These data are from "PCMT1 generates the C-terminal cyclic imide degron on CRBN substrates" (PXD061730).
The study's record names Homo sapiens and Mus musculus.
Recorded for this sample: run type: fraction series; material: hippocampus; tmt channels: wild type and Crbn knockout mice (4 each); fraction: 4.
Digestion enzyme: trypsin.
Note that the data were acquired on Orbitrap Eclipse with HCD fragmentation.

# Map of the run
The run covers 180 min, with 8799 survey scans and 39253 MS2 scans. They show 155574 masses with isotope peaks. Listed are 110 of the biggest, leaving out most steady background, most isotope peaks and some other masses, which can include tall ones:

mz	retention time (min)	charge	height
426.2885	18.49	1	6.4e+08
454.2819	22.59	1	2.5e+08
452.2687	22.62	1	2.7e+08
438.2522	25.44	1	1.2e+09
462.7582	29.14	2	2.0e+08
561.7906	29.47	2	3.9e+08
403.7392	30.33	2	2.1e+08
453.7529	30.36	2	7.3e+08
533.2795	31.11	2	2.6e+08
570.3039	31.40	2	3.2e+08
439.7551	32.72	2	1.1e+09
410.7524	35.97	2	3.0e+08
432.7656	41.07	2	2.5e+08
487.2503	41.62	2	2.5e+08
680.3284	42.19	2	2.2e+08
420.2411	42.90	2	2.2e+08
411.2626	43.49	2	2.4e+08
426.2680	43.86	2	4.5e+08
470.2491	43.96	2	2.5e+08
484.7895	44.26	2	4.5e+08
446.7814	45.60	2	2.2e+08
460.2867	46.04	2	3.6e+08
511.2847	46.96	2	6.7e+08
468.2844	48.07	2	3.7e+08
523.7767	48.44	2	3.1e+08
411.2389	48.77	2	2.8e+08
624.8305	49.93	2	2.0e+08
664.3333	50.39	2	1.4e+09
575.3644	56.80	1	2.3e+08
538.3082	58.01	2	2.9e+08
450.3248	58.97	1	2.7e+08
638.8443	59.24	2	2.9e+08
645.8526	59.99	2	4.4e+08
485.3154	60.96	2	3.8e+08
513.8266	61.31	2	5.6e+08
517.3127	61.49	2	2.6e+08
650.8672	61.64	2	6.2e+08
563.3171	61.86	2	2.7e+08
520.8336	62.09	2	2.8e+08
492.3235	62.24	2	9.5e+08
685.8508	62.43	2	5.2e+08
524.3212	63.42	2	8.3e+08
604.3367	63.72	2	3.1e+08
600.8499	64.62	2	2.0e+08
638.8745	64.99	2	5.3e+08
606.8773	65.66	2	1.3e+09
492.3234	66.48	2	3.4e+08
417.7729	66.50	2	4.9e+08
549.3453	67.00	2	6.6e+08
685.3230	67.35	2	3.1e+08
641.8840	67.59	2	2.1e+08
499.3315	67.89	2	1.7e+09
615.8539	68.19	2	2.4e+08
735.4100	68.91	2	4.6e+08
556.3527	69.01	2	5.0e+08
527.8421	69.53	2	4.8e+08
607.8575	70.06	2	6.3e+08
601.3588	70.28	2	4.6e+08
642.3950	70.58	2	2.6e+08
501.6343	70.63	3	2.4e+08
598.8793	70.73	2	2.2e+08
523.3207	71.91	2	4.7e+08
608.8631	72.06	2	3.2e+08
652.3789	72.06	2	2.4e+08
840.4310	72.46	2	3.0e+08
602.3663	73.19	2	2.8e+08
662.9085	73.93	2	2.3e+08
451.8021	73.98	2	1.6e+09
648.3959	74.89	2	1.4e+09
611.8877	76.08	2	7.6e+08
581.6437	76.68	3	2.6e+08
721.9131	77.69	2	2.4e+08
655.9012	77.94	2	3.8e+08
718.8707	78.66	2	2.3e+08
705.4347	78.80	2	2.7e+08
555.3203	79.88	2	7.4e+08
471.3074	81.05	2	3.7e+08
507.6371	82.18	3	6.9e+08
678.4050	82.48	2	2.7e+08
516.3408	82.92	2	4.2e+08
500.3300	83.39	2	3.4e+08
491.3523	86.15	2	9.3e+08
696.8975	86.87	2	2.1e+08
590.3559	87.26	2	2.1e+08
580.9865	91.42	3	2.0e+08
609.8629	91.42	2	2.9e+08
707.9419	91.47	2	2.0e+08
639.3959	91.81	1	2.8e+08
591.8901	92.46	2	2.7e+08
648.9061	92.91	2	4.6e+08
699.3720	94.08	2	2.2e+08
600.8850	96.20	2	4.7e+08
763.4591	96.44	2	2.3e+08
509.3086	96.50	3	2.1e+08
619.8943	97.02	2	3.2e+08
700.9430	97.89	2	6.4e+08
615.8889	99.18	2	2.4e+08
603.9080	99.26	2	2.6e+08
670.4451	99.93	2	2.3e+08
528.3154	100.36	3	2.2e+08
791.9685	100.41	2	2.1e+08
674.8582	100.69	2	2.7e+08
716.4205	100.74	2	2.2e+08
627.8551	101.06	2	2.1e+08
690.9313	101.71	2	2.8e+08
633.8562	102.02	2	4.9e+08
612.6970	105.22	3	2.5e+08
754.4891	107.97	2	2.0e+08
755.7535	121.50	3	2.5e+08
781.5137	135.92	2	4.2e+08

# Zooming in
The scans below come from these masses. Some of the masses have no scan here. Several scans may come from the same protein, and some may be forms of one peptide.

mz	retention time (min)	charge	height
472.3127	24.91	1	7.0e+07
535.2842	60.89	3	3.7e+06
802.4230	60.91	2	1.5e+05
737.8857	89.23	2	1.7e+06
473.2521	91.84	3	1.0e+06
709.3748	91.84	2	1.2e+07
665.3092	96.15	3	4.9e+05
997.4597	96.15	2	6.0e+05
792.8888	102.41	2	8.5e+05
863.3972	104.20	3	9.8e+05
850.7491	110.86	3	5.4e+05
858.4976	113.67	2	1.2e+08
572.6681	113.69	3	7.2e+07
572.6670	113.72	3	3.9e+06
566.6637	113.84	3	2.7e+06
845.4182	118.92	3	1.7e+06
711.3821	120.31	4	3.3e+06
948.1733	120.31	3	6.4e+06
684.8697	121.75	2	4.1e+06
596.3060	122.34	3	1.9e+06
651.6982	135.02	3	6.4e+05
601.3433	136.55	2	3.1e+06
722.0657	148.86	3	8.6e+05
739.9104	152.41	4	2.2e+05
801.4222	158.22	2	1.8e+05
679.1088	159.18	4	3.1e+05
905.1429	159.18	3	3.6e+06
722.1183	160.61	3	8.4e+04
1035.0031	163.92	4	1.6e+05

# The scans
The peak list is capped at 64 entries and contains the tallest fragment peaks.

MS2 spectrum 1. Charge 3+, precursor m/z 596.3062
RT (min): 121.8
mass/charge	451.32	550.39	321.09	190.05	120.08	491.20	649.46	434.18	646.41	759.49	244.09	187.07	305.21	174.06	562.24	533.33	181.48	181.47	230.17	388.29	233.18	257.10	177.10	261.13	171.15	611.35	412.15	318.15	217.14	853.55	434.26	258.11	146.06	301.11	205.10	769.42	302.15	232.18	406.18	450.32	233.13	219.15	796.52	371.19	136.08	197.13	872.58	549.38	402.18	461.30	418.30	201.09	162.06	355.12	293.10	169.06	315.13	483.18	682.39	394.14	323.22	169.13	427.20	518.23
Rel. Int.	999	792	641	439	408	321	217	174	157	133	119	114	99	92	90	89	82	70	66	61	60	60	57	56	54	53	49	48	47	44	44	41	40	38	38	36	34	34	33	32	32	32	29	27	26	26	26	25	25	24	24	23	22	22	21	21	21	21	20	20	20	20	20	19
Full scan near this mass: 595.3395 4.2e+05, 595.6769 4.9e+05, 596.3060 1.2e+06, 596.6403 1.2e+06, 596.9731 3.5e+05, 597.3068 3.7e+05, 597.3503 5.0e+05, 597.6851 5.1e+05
Candidate: (ac)-M(ox)MLGAEGGEGFVVK(tmtpro)
Est. probability: 65%
Could also be: (ac)-MM(ox)LGAEGGEGFVVK(tmtpro) (30%)
The site of the modification is ambiguous.
Labelled peaks (top candidate):
y(1): 451.32
y(2): 550.39
y(3): 649.46
y(4): 796.52
y(5): 853.55
b(1): 190.05
b(2): 321.09
b(3): 434.18
b(4): 491.20
b(5): 562.24
b(2)-64: 257.10
b(4)-64: 427.20
a(1): 162.06
a(2): 293.10
a(3): 406.18
internal-EG-18: 169.06
internal-GF-28: 177.10
internal-EG: 187.07
internal-AE: 201.09
internal-GF: 205.10
internal-EGG: 244.09
internal-GAE: 258.11
internal-GGEG: 301.11
internal-MLG: 302.15
internal-GAEG: 315.13
internal-LGAE: 371.19
imm(F): 120.08
intact tag: 305.21

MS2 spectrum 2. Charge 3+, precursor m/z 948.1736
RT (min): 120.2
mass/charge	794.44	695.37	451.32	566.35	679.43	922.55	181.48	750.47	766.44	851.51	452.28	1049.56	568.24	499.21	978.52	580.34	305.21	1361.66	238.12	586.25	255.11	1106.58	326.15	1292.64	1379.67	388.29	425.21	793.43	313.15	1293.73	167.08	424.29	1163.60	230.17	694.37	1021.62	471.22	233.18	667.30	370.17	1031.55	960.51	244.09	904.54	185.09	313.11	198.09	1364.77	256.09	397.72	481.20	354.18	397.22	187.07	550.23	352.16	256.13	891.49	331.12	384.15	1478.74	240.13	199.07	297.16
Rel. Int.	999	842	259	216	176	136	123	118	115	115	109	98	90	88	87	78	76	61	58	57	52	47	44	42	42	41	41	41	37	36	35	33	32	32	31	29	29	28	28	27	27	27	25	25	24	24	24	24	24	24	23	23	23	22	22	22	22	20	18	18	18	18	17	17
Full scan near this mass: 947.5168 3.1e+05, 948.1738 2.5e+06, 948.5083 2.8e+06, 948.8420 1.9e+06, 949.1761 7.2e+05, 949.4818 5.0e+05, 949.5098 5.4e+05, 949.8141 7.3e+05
Candidate: (tmtpro)-FQDVPSAGGESVAGGGTVATALDK(tmtpro)
Est. probability: 99%
Labelled peaks:
y(1): 451.32
y(2): 566.35
y(3): 679.43
y(4): 750.47
y(5): 851.51
y(6): 922.55
y(7): 1021.62
y(11): 1293.73
y(12): 1364.77
b(1): 452.28
b(2): 580.34
b(3): 695.37
b(4): 794.44
b(5): 891.49
b(6): 978.52
b(7): 1049.56
b(8): 1106.58
b(9): 1163.60
b(10): 1292.64
b(11): 1379.67
b(12): 1478.74
y(6)-18: 904.54
b(6)-18: 960.51
b(7)-18: 1031.55
b(11)-18: 1361.66
a(1): 424.29
a(4): 766.44
internal-PS-18: 167.08
internal-PS: 185.09
internal-GE: 187.07
internal-PSA-18: 238.12
internal-QD: 244.09
internal-PSA: 256.13
internal-PSAG: 313.15
internal-GGES: 331.12
internal-PSAGG: 370.17
internal-PSAGGE: 499.21
intact tag: 305.21

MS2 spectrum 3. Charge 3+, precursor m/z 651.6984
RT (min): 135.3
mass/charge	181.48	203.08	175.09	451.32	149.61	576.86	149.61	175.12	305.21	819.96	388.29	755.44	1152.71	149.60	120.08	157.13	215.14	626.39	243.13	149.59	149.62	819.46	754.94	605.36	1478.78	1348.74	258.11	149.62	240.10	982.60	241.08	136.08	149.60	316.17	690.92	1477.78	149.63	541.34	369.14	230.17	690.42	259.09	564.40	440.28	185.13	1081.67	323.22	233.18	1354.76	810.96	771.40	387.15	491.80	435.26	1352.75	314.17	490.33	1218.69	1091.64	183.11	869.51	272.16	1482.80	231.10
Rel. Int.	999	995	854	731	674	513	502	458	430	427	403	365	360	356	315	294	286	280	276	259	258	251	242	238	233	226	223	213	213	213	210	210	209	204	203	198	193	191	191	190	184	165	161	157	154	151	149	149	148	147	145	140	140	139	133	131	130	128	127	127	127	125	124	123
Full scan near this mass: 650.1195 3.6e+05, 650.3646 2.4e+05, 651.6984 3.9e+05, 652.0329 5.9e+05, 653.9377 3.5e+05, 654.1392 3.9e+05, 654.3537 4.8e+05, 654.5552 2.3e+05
Candidate: unassigned

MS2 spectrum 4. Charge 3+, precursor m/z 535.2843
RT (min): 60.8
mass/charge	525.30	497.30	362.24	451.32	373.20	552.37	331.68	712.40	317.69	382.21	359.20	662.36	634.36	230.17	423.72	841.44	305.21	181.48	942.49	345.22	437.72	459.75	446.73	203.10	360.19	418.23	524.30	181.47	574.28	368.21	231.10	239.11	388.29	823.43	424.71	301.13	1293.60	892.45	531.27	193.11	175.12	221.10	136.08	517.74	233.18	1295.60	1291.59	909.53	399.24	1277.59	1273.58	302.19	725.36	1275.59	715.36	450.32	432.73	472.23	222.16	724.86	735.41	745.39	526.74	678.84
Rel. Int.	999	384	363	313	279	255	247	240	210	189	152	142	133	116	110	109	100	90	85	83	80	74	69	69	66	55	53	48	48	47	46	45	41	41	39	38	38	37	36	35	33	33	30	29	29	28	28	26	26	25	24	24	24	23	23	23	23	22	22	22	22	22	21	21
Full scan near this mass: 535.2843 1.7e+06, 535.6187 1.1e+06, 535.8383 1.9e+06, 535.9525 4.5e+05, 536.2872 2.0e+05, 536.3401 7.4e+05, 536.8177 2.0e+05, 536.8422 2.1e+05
Candidate: (tmtpro)-GYHTEC(cam)TK(tmtpro)
Est. probability: 99%
Labelled peaks:
y(1): 451.32
y(2): 552.37
y(3): 712.40
y(4): 841.44
y(5): 942.49
b(1): 362.24
b(2): 525.30
b(3): 662.36
b(3)^2: 331.68
b(4)^2: 382.21
b(5): 892.45
b(5)^2: 446.73
b(6)^2: 526.74
y(4)-18: 823.43
y(6)-18^2: 531.27
b(4)-18: 745.39
b(4)-18^2: 373.20
b(5)-18^2: 437.72
b(6)-18^2: 517.74
a(2): 497.30
a(3): 634.36
internal-TE-28: 203.10
internal-HT-18: 221.10
internal-TE: 231.10
internal-HT: 239.11
internal-YH: 301.13
imm(Y): 136.08
intact tag: 305.21

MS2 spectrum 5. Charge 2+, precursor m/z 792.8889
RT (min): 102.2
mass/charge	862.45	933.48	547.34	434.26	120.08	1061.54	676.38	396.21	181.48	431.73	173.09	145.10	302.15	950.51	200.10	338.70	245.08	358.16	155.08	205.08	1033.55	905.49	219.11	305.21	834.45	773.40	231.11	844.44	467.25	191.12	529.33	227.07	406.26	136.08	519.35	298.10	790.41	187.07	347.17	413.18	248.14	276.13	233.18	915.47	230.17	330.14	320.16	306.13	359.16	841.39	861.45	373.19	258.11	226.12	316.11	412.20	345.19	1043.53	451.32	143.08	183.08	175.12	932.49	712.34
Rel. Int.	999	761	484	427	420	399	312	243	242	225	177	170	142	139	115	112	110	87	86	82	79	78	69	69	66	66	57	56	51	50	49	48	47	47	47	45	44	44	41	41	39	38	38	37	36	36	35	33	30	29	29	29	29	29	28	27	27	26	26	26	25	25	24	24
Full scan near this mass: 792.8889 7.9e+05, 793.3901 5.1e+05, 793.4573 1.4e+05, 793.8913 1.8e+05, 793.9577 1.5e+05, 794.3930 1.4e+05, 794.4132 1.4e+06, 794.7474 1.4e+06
Candidate: (tmtpro)-EIEDAAQFATAD
Est. probability: 99%
Labelled peaks:
y(2): 205.08
y(3): 306.13
b(1): 434.26
b(2): 547.34
b(3): 676.38
b(5): 862.45
b(6): 933.48
b(7): 1061.54
y(2)-18: 187.07
y(4)-18: 359.16
b(2)-18: 529.33
b(4)-18: 773.40
b(5)-18: 844.44
b(6)-18: 915.47
b(7)-18: 1043.53
a(1): 406.26
a(2): 519.35
a(5): 834.45
a(6): 905.49
a(7): 1033.55
internal-AA: 143.08
internal-AT-28: 145.10
internal-AT-18: 155.08
internal-AT: 173.09
internal-FA-28: 191.12
internal-AQ: 200.10
internal-FA: 219.11
internal-ED-18: 227.07
internal-ED: 245.08
internal-QF-28: 248.14
internal-DAA: 258.11
internal-QF: 276.13
internal-EDA-18: 298.10
internal-FAT-18: 302.15
internal-EDA: 316.11
internal-FAT: 320.16
internal-AQF: 347.17
internal-IED: 358.16
imm(F): 120.08
intact tag: 305.21

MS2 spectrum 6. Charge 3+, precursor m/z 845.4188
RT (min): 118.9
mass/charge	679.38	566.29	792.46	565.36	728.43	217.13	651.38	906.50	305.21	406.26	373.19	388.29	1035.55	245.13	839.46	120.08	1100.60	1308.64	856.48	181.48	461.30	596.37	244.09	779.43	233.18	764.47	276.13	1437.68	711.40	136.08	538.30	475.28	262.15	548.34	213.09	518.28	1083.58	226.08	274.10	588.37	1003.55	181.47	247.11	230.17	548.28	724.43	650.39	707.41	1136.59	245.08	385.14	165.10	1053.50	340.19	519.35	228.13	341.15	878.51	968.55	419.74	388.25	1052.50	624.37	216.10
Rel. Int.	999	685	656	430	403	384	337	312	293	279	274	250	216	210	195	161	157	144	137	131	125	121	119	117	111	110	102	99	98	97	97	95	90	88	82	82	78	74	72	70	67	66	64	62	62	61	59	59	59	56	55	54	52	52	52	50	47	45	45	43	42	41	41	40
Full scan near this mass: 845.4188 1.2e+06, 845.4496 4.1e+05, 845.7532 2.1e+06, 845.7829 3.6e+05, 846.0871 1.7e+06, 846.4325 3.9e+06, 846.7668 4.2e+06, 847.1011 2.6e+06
Candidate: (tmtpro)-TLMEPDQYSLGSYAPVSESR
Est. probability: 90%
Labelled peaks:
y(2): 262.15
y(10): 1052.50
b(1): 406.26
b(2): 519.35
b(3): 650.39
b(4): 779.43
y(3)-18: 373.19
imm(Y): 136.08
intact tag: 305.21
y(10) M+1: 1053.50

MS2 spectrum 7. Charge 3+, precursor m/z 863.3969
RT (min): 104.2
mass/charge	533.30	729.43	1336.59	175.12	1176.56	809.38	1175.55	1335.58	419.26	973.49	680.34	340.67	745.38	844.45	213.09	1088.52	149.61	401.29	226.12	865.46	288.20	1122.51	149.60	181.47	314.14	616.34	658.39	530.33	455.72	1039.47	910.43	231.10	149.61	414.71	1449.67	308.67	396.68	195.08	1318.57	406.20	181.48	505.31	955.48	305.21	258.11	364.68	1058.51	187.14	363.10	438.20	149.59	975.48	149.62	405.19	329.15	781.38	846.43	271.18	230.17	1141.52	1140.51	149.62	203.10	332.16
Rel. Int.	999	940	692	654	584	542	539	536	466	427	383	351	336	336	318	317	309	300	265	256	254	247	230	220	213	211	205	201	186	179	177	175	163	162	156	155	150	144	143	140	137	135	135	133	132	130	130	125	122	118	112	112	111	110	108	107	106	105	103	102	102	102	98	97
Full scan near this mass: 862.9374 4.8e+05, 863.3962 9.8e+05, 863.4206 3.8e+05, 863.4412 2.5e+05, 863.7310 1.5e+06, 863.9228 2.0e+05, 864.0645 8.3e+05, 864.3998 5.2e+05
Candidate: (tmtpro)-NNM(ox)ETETLC(cam)SDEDAQELLR
Est. probability: 99%
Labelled peaks:
y(1): 175.12
y(2): 288.20
y(3): 401.29
y(4): 530.33
y(5): 658.39
y(6): 729.43
y(7): 844.45
y(8): 973.49
y(9): 1088.52
y(10): 1175.55
y(11): 1335.58
b(1): 419.26
b(2): 533.30
b(3): 680.34
b(4): 809.38
b(5): 910.43
b(6): 1039.47
b(7): 1140.51
y(2)-17: 271.18
y(8)-18: 955.48
y(11)-17: 1318.57
b(3)-64: 616.34
b(4)-64: 745.38
b(5)-64: 846.43
b(6)-64: 975.48
b(7)-18: 1122.51
a(2): 505.31
a(4): 781.38
internal-ET-28: 203.10
internal-ET-18: 213.09
internal-ET: 231.10
internal-QE: 258.11
internal-AQE: 329.15
internal-C(cam)SD: 363.10
intact tag: 305.21
b(7) M+1: 1141.52
y(10) M+1: 1176.56
y(11) M+1: 1336.59

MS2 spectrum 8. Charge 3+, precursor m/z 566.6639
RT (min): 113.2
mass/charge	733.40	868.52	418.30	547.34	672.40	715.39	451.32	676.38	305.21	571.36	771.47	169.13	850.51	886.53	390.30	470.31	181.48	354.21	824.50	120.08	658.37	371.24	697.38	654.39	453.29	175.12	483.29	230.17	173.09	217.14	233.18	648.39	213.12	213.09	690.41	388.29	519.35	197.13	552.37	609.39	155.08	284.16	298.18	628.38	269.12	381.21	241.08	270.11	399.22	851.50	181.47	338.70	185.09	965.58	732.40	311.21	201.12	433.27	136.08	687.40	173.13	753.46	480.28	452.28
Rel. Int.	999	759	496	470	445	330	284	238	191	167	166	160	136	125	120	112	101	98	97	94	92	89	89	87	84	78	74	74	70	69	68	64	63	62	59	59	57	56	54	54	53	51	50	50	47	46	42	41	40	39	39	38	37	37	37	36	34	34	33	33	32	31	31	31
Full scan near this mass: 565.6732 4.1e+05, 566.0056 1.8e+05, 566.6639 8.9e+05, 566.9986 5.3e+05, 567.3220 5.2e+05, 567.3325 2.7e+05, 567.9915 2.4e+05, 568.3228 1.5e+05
Candidate: none found

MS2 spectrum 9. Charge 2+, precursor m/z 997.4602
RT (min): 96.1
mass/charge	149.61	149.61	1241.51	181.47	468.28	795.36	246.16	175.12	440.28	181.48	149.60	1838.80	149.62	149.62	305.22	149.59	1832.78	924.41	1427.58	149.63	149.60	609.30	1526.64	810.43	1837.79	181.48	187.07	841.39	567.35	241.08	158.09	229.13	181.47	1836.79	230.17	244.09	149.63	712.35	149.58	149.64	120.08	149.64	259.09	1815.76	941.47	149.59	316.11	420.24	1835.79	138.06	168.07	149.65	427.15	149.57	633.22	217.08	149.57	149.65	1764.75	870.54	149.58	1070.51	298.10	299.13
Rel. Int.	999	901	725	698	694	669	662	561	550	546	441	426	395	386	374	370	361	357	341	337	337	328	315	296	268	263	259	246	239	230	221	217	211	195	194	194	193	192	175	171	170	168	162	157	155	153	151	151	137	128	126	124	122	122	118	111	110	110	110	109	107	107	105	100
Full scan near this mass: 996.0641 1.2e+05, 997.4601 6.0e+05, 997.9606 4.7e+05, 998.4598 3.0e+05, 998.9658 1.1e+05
Candidate: (tmtpro)-YVGEGMEEGEFSEAR
Est. probability: 99%
Labelled peaks:
y(1): 175.12
y(2): 246.16
y(5): 609.30
y(7): 795.36
y(8): 924.41
y(11): 1241.51
y(13): 1427.58
y(14): 1526.64
b(1): 468.28
b(2): 567.35
b(5): 810.43
b(6): 941.47
b(7): 1070.51
y(1)-17: 158.09
y(2)-17: 229.13
a(1): 440.28
internal-GEG: 244.09
internal-EEG-18: 298.10
internal-EEG: 316.11
imm(F): 120.08
intact tag: 305.22

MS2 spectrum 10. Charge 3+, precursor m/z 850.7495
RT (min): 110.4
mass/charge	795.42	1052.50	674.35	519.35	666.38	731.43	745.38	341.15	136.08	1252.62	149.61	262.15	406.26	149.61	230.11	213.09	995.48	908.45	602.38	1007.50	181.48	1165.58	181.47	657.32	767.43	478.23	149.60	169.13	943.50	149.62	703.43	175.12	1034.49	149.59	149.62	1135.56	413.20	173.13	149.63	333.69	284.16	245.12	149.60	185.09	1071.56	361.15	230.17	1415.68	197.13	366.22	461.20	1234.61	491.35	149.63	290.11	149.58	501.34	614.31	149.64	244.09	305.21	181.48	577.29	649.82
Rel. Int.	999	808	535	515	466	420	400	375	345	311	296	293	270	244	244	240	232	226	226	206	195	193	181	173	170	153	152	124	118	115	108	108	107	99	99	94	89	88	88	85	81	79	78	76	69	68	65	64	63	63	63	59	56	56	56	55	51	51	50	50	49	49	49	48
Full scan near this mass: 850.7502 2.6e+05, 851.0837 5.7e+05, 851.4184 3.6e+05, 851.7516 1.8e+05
Relative to scan 6, this peptide measures about 15.99 Da heavier. Shared peaks include that scan's b(1), b(2), y(2) and y(10). Moved by the same mass: that scan's b(3) to 666.38, b(4) to 795.42.
Candidate: (tmtpro)-TLM(ox)EPDQYSLGSYAPVSESR
Est. probability: 99%
Labelled peaks:
y(1): 175.12
y(2): 262.15
y(4): 478.23
y(5): 577.29
y(6): 674.35
y(7): 745.38
y(8): 908.45
y(9): 995.48
y(10): 1052.50
y(11): 1165.58
y(12): 1252.62
y(13): 1415.68
b(1): 406.26
b(2): 519.35
b(3): 666.38
b(4): 795.42
b(6): 1007.50
b(7): 1135.56
y(2)-17: 245.12
y(4)-17: 461.20
y(6)-17: 657.32
y(10)-18: 1034.49
y(12)-18: 1234.61
b(2)-18: 501.34
b(3)-64: 602.38
b(4)-64: 731.43
b(6)-64: 943.50
b(7)-64: 1071.56
a(2): 491.35
a(4): 767.43
internal-PV-28: 169.13
internal-PD-28: 185.09
internal-PV: 197.13
internal-PD: 213.09
internal-DQ: 244.09
internal-PVS: 284.16
internal-PDQ: 341.15
internal-PVSE: 413.20
imm(Y): 136.08
intact tag: 305.21

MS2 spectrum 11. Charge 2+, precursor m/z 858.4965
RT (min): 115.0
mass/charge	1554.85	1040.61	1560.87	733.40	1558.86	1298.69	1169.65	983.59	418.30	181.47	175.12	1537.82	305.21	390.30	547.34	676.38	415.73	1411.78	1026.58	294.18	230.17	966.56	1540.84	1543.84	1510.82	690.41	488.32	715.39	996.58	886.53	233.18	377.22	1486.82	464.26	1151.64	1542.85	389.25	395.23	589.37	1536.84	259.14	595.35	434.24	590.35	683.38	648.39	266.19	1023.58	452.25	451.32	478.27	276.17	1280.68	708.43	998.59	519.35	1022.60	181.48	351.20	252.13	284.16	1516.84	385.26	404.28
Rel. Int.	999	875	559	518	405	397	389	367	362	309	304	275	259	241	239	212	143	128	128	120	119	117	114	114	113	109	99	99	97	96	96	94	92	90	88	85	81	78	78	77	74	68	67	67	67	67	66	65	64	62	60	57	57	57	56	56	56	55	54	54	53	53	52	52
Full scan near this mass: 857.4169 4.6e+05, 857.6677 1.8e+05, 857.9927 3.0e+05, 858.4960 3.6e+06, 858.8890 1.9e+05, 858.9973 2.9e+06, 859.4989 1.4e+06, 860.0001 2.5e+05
Candidate: (tmtpro)-LEEGPPVTTVLTR
Est. probability: 99%
Labelled peaks:
y(1): 175.12
y(2): 276.17
y(3): 389.25
y(4): 488.32
y(5): 589.37
y(6): 690.41
y(8): 886.53
y(9): 983.59
y(10): 1040.61
y(11): 1169.65
y(12): 1298.69
b(1): 418.30
b(2): 547.34
b(3): 676.38
b(4): 733.40
b(7): 1026.58
y(2)-17: 259.14
y(9)-17: 966.56
y(10)-18: 1022.60
y(10)-17: 1023.58
y(11)-18: 1151.64
y(12)-18: 1280.68
b(4)-18: 715.39
a(1): 390.30
a(2): 519.35
a(3): 648.39
a(7): 998.59
internal-GPP: 252.13
internal-PPV: 294.18
internal-GPPV: 351.20
internal-PPVT: 395.23
internal-PPVTTV: 595.35
intact tag: 305.21

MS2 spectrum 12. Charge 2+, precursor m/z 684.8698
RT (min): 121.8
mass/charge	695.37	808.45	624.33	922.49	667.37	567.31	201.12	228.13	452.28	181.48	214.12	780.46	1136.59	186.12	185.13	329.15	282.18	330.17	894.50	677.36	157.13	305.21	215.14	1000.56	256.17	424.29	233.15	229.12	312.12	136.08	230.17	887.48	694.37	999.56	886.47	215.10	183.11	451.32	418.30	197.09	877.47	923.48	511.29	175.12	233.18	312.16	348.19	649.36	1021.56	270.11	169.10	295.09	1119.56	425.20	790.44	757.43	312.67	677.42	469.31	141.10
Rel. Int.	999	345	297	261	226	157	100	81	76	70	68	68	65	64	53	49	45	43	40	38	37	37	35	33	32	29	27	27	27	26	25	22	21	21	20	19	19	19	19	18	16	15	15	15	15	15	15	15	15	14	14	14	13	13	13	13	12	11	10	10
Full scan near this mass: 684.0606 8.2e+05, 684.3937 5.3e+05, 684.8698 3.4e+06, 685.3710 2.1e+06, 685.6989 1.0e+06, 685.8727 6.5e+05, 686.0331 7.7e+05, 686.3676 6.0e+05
Candidate: (tmtpro)-FDGALNVDLT
Est. probability: 99%
Labelled peaks:
y(2): 233.15
b(1): 452.28
b(2): 567.31
b(3): 624.33
b(4): 695.37
b(5): 808.45
b(6): 922.49
b(7): 1021.56
b(8): 1136.59
y(2)-18: 215.14
y(3)-18: 330.17
b(4)-18: 677.36
b(5)-18: 790.44
b(8)-17: 1119.56
a(1): 424.29
a(4): 667.37
a(5): 780.46
a(6): 894.50
internal-AL-28: 157.13
internal-AL: 185.13
internal-NV-28: 186.12
internal-DL-28: 201.12
internal-NV: 214.12
internal-VD: 215.10
internal-LN: 228.13
internal-DL: 229.12
internal-NVD: 329.15
intact tag: 305.21

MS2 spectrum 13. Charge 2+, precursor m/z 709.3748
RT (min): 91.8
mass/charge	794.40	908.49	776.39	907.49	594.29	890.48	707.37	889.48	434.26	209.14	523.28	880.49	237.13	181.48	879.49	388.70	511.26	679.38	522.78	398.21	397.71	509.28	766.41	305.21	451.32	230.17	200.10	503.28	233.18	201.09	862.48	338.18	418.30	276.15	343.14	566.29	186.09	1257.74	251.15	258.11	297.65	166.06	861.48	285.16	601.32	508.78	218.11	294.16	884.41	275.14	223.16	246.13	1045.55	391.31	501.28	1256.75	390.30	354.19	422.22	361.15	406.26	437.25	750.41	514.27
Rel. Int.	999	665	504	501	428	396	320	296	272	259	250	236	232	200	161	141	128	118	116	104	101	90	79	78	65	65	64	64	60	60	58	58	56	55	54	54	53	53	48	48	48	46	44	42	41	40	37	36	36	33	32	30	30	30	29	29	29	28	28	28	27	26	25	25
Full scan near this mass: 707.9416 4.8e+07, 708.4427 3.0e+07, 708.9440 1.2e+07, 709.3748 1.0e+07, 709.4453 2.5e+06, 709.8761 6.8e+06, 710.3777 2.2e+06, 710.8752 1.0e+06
Candidate: (tmtpro)-EC(cam)ISIHVGQA
Est. probability: 99%
Labelled peaks:
y(2): 218.11
y(3): 275.14
y(5): 511.26
b(1): 434.26
b(2): 594.29
b(3): 707.37
b(4): 794.40
b(5): 907.49
b(6)^2: 522.78
y(2)-18: 200.10
y(2)-17: 201.09
y(3)-17: 258.11
b(4)-18: 776.39
b(5)-18: 889.48
a(1): 406.26
a(2): 566.29
a(3): 679.38
a(4): 766.41
a(5): 879.49
internal-GQ: 186.09
internal-HV-28: 209.14
internal-IH-28: 223.16
internal-HV: 237.13
internal-IH: 251.15
internal-VGQ: 285.16
internal-HVG: 294.16
internal-SIH: 338.18
internal-C(cam)IS-18: 343.14
internal-C(cam)IS: 361.15
internal-HVGQ: 422.22
internal-SIHV: 437.25
intact tag: 305.21

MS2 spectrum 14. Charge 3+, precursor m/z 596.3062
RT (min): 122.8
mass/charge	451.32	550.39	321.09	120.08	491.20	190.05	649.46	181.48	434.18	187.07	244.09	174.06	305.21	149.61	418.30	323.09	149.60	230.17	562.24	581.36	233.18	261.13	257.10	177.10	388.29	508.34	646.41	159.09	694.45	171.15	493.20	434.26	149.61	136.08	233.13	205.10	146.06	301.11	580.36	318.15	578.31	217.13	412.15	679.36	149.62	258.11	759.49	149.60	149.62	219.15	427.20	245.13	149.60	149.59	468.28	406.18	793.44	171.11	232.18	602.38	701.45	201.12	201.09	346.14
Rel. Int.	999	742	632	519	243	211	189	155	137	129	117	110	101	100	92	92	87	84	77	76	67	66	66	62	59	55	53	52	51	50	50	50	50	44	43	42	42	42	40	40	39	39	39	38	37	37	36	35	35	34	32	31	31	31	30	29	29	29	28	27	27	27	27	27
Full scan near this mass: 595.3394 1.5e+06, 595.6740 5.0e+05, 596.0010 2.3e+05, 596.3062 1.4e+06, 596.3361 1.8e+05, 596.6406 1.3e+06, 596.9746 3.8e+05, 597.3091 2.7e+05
Candidate: (ac)-M(ox)MLGAEGGEGFVVK(tmtpro)
Est. probability: 70%
Could also be: (ac)-MM(ox)LGAEGGEGFVVK(tmtpro) (25%)
The site of the modification is ambiguous.
Labelled peaks (top candidate):
y(1): 451.32
y(2): 550.39
y(3): 649.46
b(1): 190.05
b(2): 321.09
b(3): 434.18
b(4): 491.20
b(5): 562.24
b(2)-64: 257.10
b(4)-64: 427.20
a(3): 406.18
internal-LG: 171.11
internal-GF-28: 177.10
internal-EG: 187.07
internal-AE: 201.09
internal-GF: 205.10
internal-EGG: 244.09
internal-GAE: 258.11
internal-GGEG: 301.11
imm(F): 120.08
intact tag: 305.21

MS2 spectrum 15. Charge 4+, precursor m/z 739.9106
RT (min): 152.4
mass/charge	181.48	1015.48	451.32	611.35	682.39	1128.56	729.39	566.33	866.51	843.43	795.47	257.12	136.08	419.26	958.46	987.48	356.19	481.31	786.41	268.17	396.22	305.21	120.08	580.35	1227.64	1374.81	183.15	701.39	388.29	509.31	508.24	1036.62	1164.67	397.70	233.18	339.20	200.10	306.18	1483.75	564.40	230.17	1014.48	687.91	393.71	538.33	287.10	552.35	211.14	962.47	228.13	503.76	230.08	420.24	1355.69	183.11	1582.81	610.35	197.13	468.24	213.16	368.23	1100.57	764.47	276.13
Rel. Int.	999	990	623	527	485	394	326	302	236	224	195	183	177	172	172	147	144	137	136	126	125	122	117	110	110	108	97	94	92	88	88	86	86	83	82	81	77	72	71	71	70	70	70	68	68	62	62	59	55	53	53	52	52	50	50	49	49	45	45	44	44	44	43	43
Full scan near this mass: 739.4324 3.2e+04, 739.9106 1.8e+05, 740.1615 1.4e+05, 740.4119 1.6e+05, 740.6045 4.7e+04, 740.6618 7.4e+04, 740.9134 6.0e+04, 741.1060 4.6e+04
Candidate: (tmtpro)-NFYGGN(deam)GIVGAQVPLGAGIALAC(cam)K(tmtpro)
Est. probability: 99%
Labelled peaks:
y(1): 451.32
y(2): 611.35
y(2)^2: 306.18
y(3): 682.39
y(4): 795.47
y(5): 866.51
y(7): 1036.62
y(9): 1164.67
y(11): 1374.81
y(11)^2: 687.91
b(1): 419.26
b(2): 566.33
b(3): 729.39
b(4): 786.41
b(5): 843.43
b(6): 958.46
b(7): 1015.48
b(8): 1128.56
b(9): 1227.64
b(11): 1355.69
b(12): 1483.75
b(13): 1582.81
a(2): 538.33
a(3): 701.39
a(7): 987.48
a(8): 1100.57
internal-PL-28: 183.15
internal-VP: 197.13
internal-AQ: 200.10
internal-PL: 211.14
internal-IV: 213.16
internal-QV: 228.13
internal-GGN(deam): 230.08
internal-GAQ: 257.12
internal-PLG: 268.17
internal-GGN(deam)G: 287.10
internal-PLGA: 339.20
internal-VGAQ: 356.19
internal-AQVP: 396.22
internal-PLGAGI: 509.31
imm(F): 120.08
imm(Y): 136.08
intact tag: 305.21

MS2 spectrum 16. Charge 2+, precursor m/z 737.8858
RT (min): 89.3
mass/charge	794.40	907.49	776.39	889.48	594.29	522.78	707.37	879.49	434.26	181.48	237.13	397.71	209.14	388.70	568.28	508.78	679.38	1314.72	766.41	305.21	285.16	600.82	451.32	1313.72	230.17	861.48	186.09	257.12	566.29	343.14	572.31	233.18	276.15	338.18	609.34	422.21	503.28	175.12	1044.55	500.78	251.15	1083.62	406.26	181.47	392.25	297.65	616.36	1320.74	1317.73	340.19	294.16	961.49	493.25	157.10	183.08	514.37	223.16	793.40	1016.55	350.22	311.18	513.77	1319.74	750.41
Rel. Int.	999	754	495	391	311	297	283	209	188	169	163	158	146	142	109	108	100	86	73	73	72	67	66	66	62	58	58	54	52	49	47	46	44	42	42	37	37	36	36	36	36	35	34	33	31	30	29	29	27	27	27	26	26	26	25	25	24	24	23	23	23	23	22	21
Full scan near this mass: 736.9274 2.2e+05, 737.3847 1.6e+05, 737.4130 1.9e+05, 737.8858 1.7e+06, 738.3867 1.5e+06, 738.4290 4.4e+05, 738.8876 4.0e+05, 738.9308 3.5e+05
Against scan 13, the neutral mass is about 57.02 Da heavier. Shared peaks include that scan's b(1), b(2), b(3), b(4), b(5) and b(6)^2. Shifted by that mass: scan 13's y(5) to 568.28 (y(6) here).
Candidate: (tmtpro)-EC(cam)ISIHVGQAG
Est. probability: 99%
Labelled peaks:
y(6): 568.28
b(1): 434.26
b(2): 594.29
b(3): 707.37
b(4): 794.40
b(5): 907.49
b(6): 1044.55
b(6)^2: 522.78
b(7)^2: 572.31
b(8)^2: 600.82
y(3)-18: 257.12
b(4)-18: 776.39
b(5)-18: 889.48
b(6)-18^2: 513.77
a(1): 406.26
a(2): 566.29
a(3): 679.38
a(4): 766.41
a(5): 879.49
a(6): 1016.55
internal-VG: 157.10
internal-GQ: 186.09
internal-HV-28: 209.14
internal-IH-28: 223.16
internal-HV: 237.13
internal-IH: 251.15
internal-VGQ: 285.16
internal-HVG: 294.16
internal-SIH: 338.18
internal-IHV: 350.22
internal-HVGQ: 422.21
intact tag: 305.21

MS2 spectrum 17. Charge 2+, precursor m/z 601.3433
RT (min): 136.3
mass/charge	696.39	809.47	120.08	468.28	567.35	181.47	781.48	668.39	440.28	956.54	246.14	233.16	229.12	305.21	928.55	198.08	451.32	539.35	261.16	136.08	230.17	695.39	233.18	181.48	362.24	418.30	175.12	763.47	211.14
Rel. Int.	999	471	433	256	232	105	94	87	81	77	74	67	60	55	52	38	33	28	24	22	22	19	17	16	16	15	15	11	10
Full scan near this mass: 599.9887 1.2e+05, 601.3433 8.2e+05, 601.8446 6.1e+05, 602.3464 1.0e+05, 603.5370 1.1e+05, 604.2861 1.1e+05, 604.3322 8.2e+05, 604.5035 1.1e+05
Candidate: (tmtpro)-YVELFLN
Est. probability: 95%
Labelled peaks:
y(2): 246.14
b(1): 468.28
b(2): 567.35
b(3): 696.39
b(4): 809.47
b(5): 956.54
y(2)-17: 229.12
a(1): 440.28
a(2): 539.35
a(3): 668.39
a(4): 781.48
a(5): 928.55
internal-LF-28: 233.16
internal-LF: 261.16
imm(F): 120.08
imm(Y): 136.08
intact tag: 305.21

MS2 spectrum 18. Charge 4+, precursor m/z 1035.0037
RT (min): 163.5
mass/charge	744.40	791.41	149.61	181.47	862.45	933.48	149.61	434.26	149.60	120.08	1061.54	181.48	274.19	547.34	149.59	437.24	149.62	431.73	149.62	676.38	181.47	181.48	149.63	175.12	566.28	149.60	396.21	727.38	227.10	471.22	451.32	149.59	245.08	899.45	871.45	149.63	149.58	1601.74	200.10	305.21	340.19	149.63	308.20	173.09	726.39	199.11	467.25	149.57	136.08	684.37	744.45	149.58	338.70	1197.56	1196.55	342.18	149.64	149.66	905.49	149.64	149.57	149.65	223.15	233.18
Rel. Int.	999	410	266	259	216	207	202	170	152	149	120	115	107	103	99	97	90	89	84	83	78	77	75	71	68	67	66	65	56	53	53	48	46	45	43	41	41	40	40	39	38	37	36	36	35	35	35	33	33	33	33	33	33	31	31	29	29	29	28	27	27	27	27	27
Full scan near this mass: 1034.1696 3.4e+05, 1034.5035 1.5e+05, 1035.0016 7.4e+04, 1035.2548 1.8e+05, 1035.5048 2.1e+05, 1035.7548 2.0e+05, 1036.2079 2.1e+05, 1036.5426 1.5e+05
Compared with scan 5, the neutral mass is about 2552.22 Da heavier. The peaks in common include that scan's b(1), b(2), b(3), b(5), b(6) and b(7).
Candidate: (tmtpro)-EIEDAAQFATADPEPPLEELGYHIYSSDPPFEVR
Est. probability: 90%
Labelled peaks:
y(1): 175.12
y(2): 274.19
y(6): 744.40
y(10): 1196.55
y(32)^3: 1197.56
b(1): 434.26
b(2): 547.34
b(3): 676.38
b(4): 791.41
b(5): 862.45
b(6): 933.48
b(7): 1061.54
y(6)-18: 726.39
y(6)-17: 727.38
a(6): 905.49
internal-AT: 173.09
internal-PE-28: 199.11
internal-AQ: 200.10
internal-PE: 227.10
internal-ED: 245.08
internal-PPL: 308.20
internal-PLE: 340.19
internal-PPF: 342.18
internal-EPPL: 437.24
internal-PPFE: 471.22
internal-PPLEE: 566.28
imm(F): 120.08
imm(Y): 136.08
intact tag: 305.21

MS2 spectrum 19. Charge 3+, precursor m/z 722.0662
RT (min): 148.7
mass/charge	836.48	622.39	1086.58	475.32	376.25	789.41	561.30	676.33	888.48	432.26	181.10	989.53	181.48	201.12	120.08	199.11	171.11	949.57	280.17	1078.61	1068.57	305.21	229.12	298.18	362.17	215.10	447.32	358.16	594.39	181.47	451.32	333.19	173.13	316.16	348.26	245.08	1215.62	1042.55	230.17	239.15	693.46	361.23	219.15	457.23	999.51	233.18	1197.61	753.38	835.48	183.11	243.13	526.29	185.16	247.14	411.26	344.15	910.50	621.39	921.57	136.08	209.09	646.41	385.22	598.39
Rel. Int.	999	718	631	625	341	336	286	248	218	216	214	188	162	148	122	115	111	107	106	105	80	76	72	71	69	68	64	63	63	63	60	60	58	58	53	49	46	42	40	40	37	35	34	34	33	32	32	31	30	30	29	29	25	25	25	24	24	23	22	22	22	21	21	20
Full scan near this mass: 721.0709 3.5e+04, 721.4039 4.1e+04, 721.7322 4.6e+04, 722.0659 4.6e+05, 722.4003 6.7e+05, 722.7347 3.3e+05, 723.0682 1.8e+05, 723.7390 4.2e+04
Candidate: (tmtpro)-AVFVDLEPTVIDEVRTG
Est. probability: 99%
Labelled peaks:
y(3): 333.19
y(4): 432.26
y(5): 561.30
y(6): 676.33
y(7): 789.41
y(8): 888.48
y(9): 989.53
y(10): 1086.58
y(11): 1215.62
b(1): 376.25
b(2): 475.32
b(3): 622.39
b(5): 836.48
b(6): 949.57
b(7): 1078.61
y(3)-17: 316.16
y(10)-18: 1068.57
y(11)-18: 1197.61
a(1): 348.26
a(2): 447.32
a(3): 594.39
a(6): 921.57
internal-PT-28: 171.11
internal-TV-28: 173.13
internal-PT-18: 181.10
internal-TV-18: 183.11
internal-PT: 199.11
internal-TV: 201.12
internal-VD: 215.10
internal-VF-28: 219.15
internal-DL: 229.12
internal-LE: 243.13
internal-DE: 245.08
internal-VF: 247.14
internal-PTV-18: 280.17
internal-PTV: 298.18
internal-DEV: 344.15
internal-DLE: 358.16
internal-FVD: 362.17
internal-EVR: 385.22
internal-PTVI: 411.26
internal-VDLE: 457.23
internal-PTVID: 526.29
imm(F): 120.08
intact tag: 305.21

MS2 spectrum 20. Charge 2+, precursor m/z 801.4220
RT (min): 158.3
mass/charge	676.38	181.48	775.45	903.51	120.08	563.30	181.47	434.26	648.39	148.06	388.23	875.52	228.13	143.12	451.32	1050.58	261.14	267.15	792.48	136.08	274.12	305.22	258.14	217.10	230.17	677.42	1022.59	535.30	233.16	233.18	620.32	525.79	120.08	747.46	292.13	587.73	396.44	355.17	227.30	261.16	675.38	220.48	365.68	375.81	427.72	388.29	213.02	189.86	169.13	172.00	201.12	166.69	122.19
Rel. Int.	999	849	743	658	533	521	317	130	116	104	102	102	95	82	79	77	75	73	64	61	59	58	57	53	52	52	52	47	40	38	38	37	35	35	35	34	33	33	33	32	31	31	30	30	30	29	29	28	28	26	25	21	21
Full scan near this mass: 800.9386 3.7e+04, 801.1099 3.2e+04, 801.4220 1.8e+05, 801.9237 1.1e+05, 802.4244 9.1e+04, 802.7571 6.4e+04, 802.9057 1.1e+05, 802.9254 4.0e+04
Candidate: (tmtpro)-EEIVQFFSGLE
Est. probability: 99%
Labelled peaks:
y(1): 148.06
y(2): 261.14
b(1): 434.26
b(2): 563.30
b(3): 676.38
b(4): 775.45
b(5): 903.51
b(6): 1050.58
a(2): 535.30
a(3): 648.39
a(4): 747.46
a(5): 875.52
a(6): 1022.59
internal-VQ: 228.13
internal-SGL: 258.14
internal-FSG-18: 274.12
internal-FSG: 292.13
imm(F): 120.08
intact tag: 305.22

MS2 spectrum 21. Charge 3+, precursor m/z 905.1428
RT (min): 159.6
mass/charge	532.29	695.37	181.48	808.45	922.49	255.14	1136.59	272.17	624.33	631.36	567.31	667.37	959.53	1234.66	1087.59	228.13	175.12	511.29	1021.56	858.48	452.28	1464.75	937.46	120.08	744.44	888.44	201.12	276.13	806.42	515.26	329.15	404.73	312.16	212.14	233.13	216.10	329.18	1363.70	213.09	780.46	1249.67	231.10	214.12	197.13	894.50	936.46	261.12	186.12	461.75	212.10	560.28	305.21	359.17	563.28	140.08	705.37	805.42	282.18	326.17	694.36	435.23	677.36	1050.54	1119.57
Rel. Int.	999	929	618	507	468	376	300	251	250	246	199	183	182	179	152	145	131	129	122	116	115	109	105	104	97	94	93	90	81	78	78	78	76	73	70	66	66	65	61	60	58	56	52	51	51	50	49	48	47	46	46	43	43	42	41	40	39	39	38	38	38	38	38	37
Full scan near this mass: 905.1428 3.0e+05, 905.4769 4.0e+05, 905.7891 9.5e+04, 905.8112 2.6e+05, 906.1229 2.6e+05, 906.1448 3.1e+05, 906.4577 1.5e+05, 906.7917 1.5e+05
Relative to scan 12, this peptide measures about 1344.68 Da heavier. The peaks in common include scan 12's b(1), b(2), b(3), b(4), b(5), b(6), b(7) and b(8).
Candidate: (tmtpro)-FDGALNVDLTEFQTNLVPYPR
Est. probability: 99%
Labelled peaks:
y(1): 175.12
y(2): 272.17
y(3): 435.23
y(4): 532.29
y(5): 631.36
y(6): 744.44
y(7): 858.48
y(8): 959.53
y(9): 1087.59
y(10): 1234.66
y(11): 1363.70
y(12): 1464.75
b(1): 452.28
b(2): 567.31
b(3): 624.33
b(4): 695.37
b(5): 808.45
b(6): 922.49
b(7): 1021.56
b(8): 1136.59
b(9): 1249.67
y(2)-17: 255.14
y(4)-17: 515.26
b(4)-18: 677.36
b(8)-17: 1119.57
a(4): 667.37
a(5): 780.46
a(6): 894.50
internal-NV-28: 186.12
internal-VP: 197.13
internal-TE-18: 213.09
internal-NV: 214.12
internal-TN: 216.10
internal-LN: 228.13
internal-TE: 231.10
internal-PY-28: 233.13
internal-PY: 261.12
internal-FQ: 276.13
internal-NVD: 329.15
internal-TNL: 329.18
imm(F): 120.08
intact tag: 305.21
Probable second peptide in the scan: (tmtpro)-VDGETMIIMDSFALPVEGTETR/3 at m/z 905.79, with y(5) 563.28, b(4) 705.37, b(5) 806.42, y(8) 888.44, b(6) 937.46, b(7) 1050.54

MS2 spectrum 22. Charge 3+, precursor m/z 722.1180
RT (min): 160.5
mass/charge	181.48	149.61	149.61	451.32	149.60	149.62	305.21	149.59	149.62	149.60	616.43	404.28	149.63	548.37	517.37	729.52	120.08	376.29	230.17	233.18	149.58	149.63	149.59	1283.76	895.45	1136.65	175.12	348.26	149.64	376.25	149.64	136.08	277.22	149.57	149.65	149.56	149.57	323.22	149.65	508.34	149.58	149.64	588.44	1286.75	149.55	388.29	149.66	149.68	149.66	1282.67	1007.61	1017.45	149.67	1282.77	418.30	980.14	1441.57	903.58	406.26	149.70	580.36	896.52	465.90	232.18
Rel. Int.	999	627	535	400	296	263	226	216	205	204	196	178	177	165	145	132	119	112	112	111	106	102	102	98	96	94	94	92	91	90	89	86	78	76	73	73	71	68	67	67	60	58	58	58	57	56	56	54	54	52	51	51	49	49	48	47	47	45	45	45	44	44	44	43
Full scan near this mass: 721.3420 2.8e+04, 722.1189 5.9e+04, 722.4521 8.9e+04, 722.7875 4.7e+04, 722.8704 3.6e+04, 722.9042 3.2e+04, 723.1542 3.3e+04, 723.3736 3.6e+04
Candidate: no peptide assigned

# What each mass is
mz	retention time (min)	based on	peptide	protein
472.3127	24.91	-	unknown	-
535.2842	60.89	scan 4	(tmtpro)-GYHTEC(cam)TK(tmtpro)	Rapgef2
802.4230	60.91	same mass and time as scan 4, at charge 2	(tmtpro)-GYHTEC(cam)TK(tmtpro)	Rapgef2
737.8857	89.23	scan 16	(tmtpro)-EC(cam)ISIHVGQAG	Tuba1a (or a close relative)
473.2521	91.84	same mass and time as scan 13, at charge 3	(tmtpro)-EC(cam)ISIHVGQA	Tuba1a (or a close relative)
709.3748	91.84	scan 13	(tmtpro)-EC(cam)ISIHVGQA	Tuba1a (or a close relative)
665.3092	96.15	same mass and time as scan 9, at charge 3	(tmtpro)-YVGEGMEEGEFSEAR	Tuba1a (or a close relative)
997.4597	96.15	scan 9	(tmtpro)-YVGEGMEEGEFSEAR	Tuba1a (or a close relative)
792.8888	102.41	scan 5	(tmtpro)-EIEDAAQFATAD	Pdha1
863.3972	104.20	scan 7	(tmtpro)-NNM(ox)ETETLC(cam)SDEDAQELLR	Rapgef2
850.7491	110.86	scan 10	(tmtpro)-TLM(ox)EPDQYSLGSYAPVSESR	Rapgef2
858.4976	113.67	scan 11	(tmtpro)-LEEGPPVTTVLTR	Pdha1 (or a close relative)
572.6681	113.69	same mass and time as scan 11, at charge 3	(tmtpro)-LEEGPPVTTVLTR	Pdha1 (or a close relative)
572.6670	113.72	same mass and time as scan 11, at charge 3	(tmtpro)-LEEGPPVTTVLTR	Pdha1 (or a close relative)
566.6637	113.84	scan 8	unknown	-
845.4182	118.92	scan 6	(tmtpro)-TLMEPDQYSLGSYAPVSESR	Rapgef2
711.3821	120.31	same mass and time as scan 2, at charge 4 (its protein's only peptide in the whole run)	(tmtpro)-FQDVPSAGGESVAGGGTVATALDK(tmtpro)	Cast (rests on one peptide)
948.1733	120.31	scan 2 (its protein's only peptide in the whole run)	(tmtpro)-FQDVPSAGGESVAGGGTVATALDK(tmtpro)	Cast (rests on one peptide)
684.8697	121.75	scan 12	(tmtpro)-FDGALNVDLT	Tuba1a (or a close relative)
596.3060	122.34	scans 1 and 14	(ac)-M(ox)MLGAEGGEGFVVK(tmtpro) (site uncertain)	Hnrnph1
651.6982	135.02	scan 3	unknown	-
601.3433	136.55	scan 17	(tmtpro)-YVELFLN	Hnrnph1 (or a close relative)
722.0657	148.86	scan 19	(tmtpro)-AVFVDLEPTVIDEVRTG	Tuba1a (or a close relative)
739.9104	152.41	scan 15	(tmtpro)-NFYGGN(deam)GIVGAQVPLGAGIALAC(cam)K(tmtpro)	Pdha1
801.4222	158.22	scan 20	(tmtpro)-EEIVQFFSGLE	Hnrnph1 (or a close relative)
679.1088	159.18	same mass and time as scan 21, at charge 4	(tmtpro)-FDGALNVDLTEFQTNLVPYPR	Tuba1a (or a close relative)
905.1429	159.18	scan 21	(tmtpro)-FDGALNVDLTEFQTNLVPYPR	Tuba1a (or a close relative)
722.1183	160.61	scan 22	unknown	-
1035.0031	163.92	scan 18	(tmtpro)-EIEDAAQFATADPEPPLEELGYHIYSSDPPFEVR	Pdha1

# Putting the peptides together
- Scans 1, 14, 17 and 20: 3 peptides of Heterogeneous nuclear ribonucleoprotein H (Hnrnph1, O35737). These scans cover residues 1-14, 125-135 and 356-362 of its 449 residues. 2 of the peptides could also come from a close relative.
- Scans 4, 6, 7 and 10: 3 peptides of Rap guanine nucleotide exchange factor 2 (Rapgef2, A0A0A6YWG7). These scans cover residues 159-166, 837-855 and 1340-1359 of its 1644 residues.
- Scans 5, 11, 15 and 18: 4 peptides of Pyruvate dehydrogenase E1 component subunit alpha, somatic form, mitochondrial (Pdha1, P35486). These scans cover residues 46-58, 159-182 and 345-378 of its 390 residues. 1 of the peptides could also come from a close relative.
- Scans 9, 12, 13, 16, 19 and 21: 6 peptides of Tubulin alpha-1A chain (Tuba1a, P68369). These scans cover residues 3-13, 65-81, 244-264 and 408-422 of its 451 residues. Each could also come from a close relative.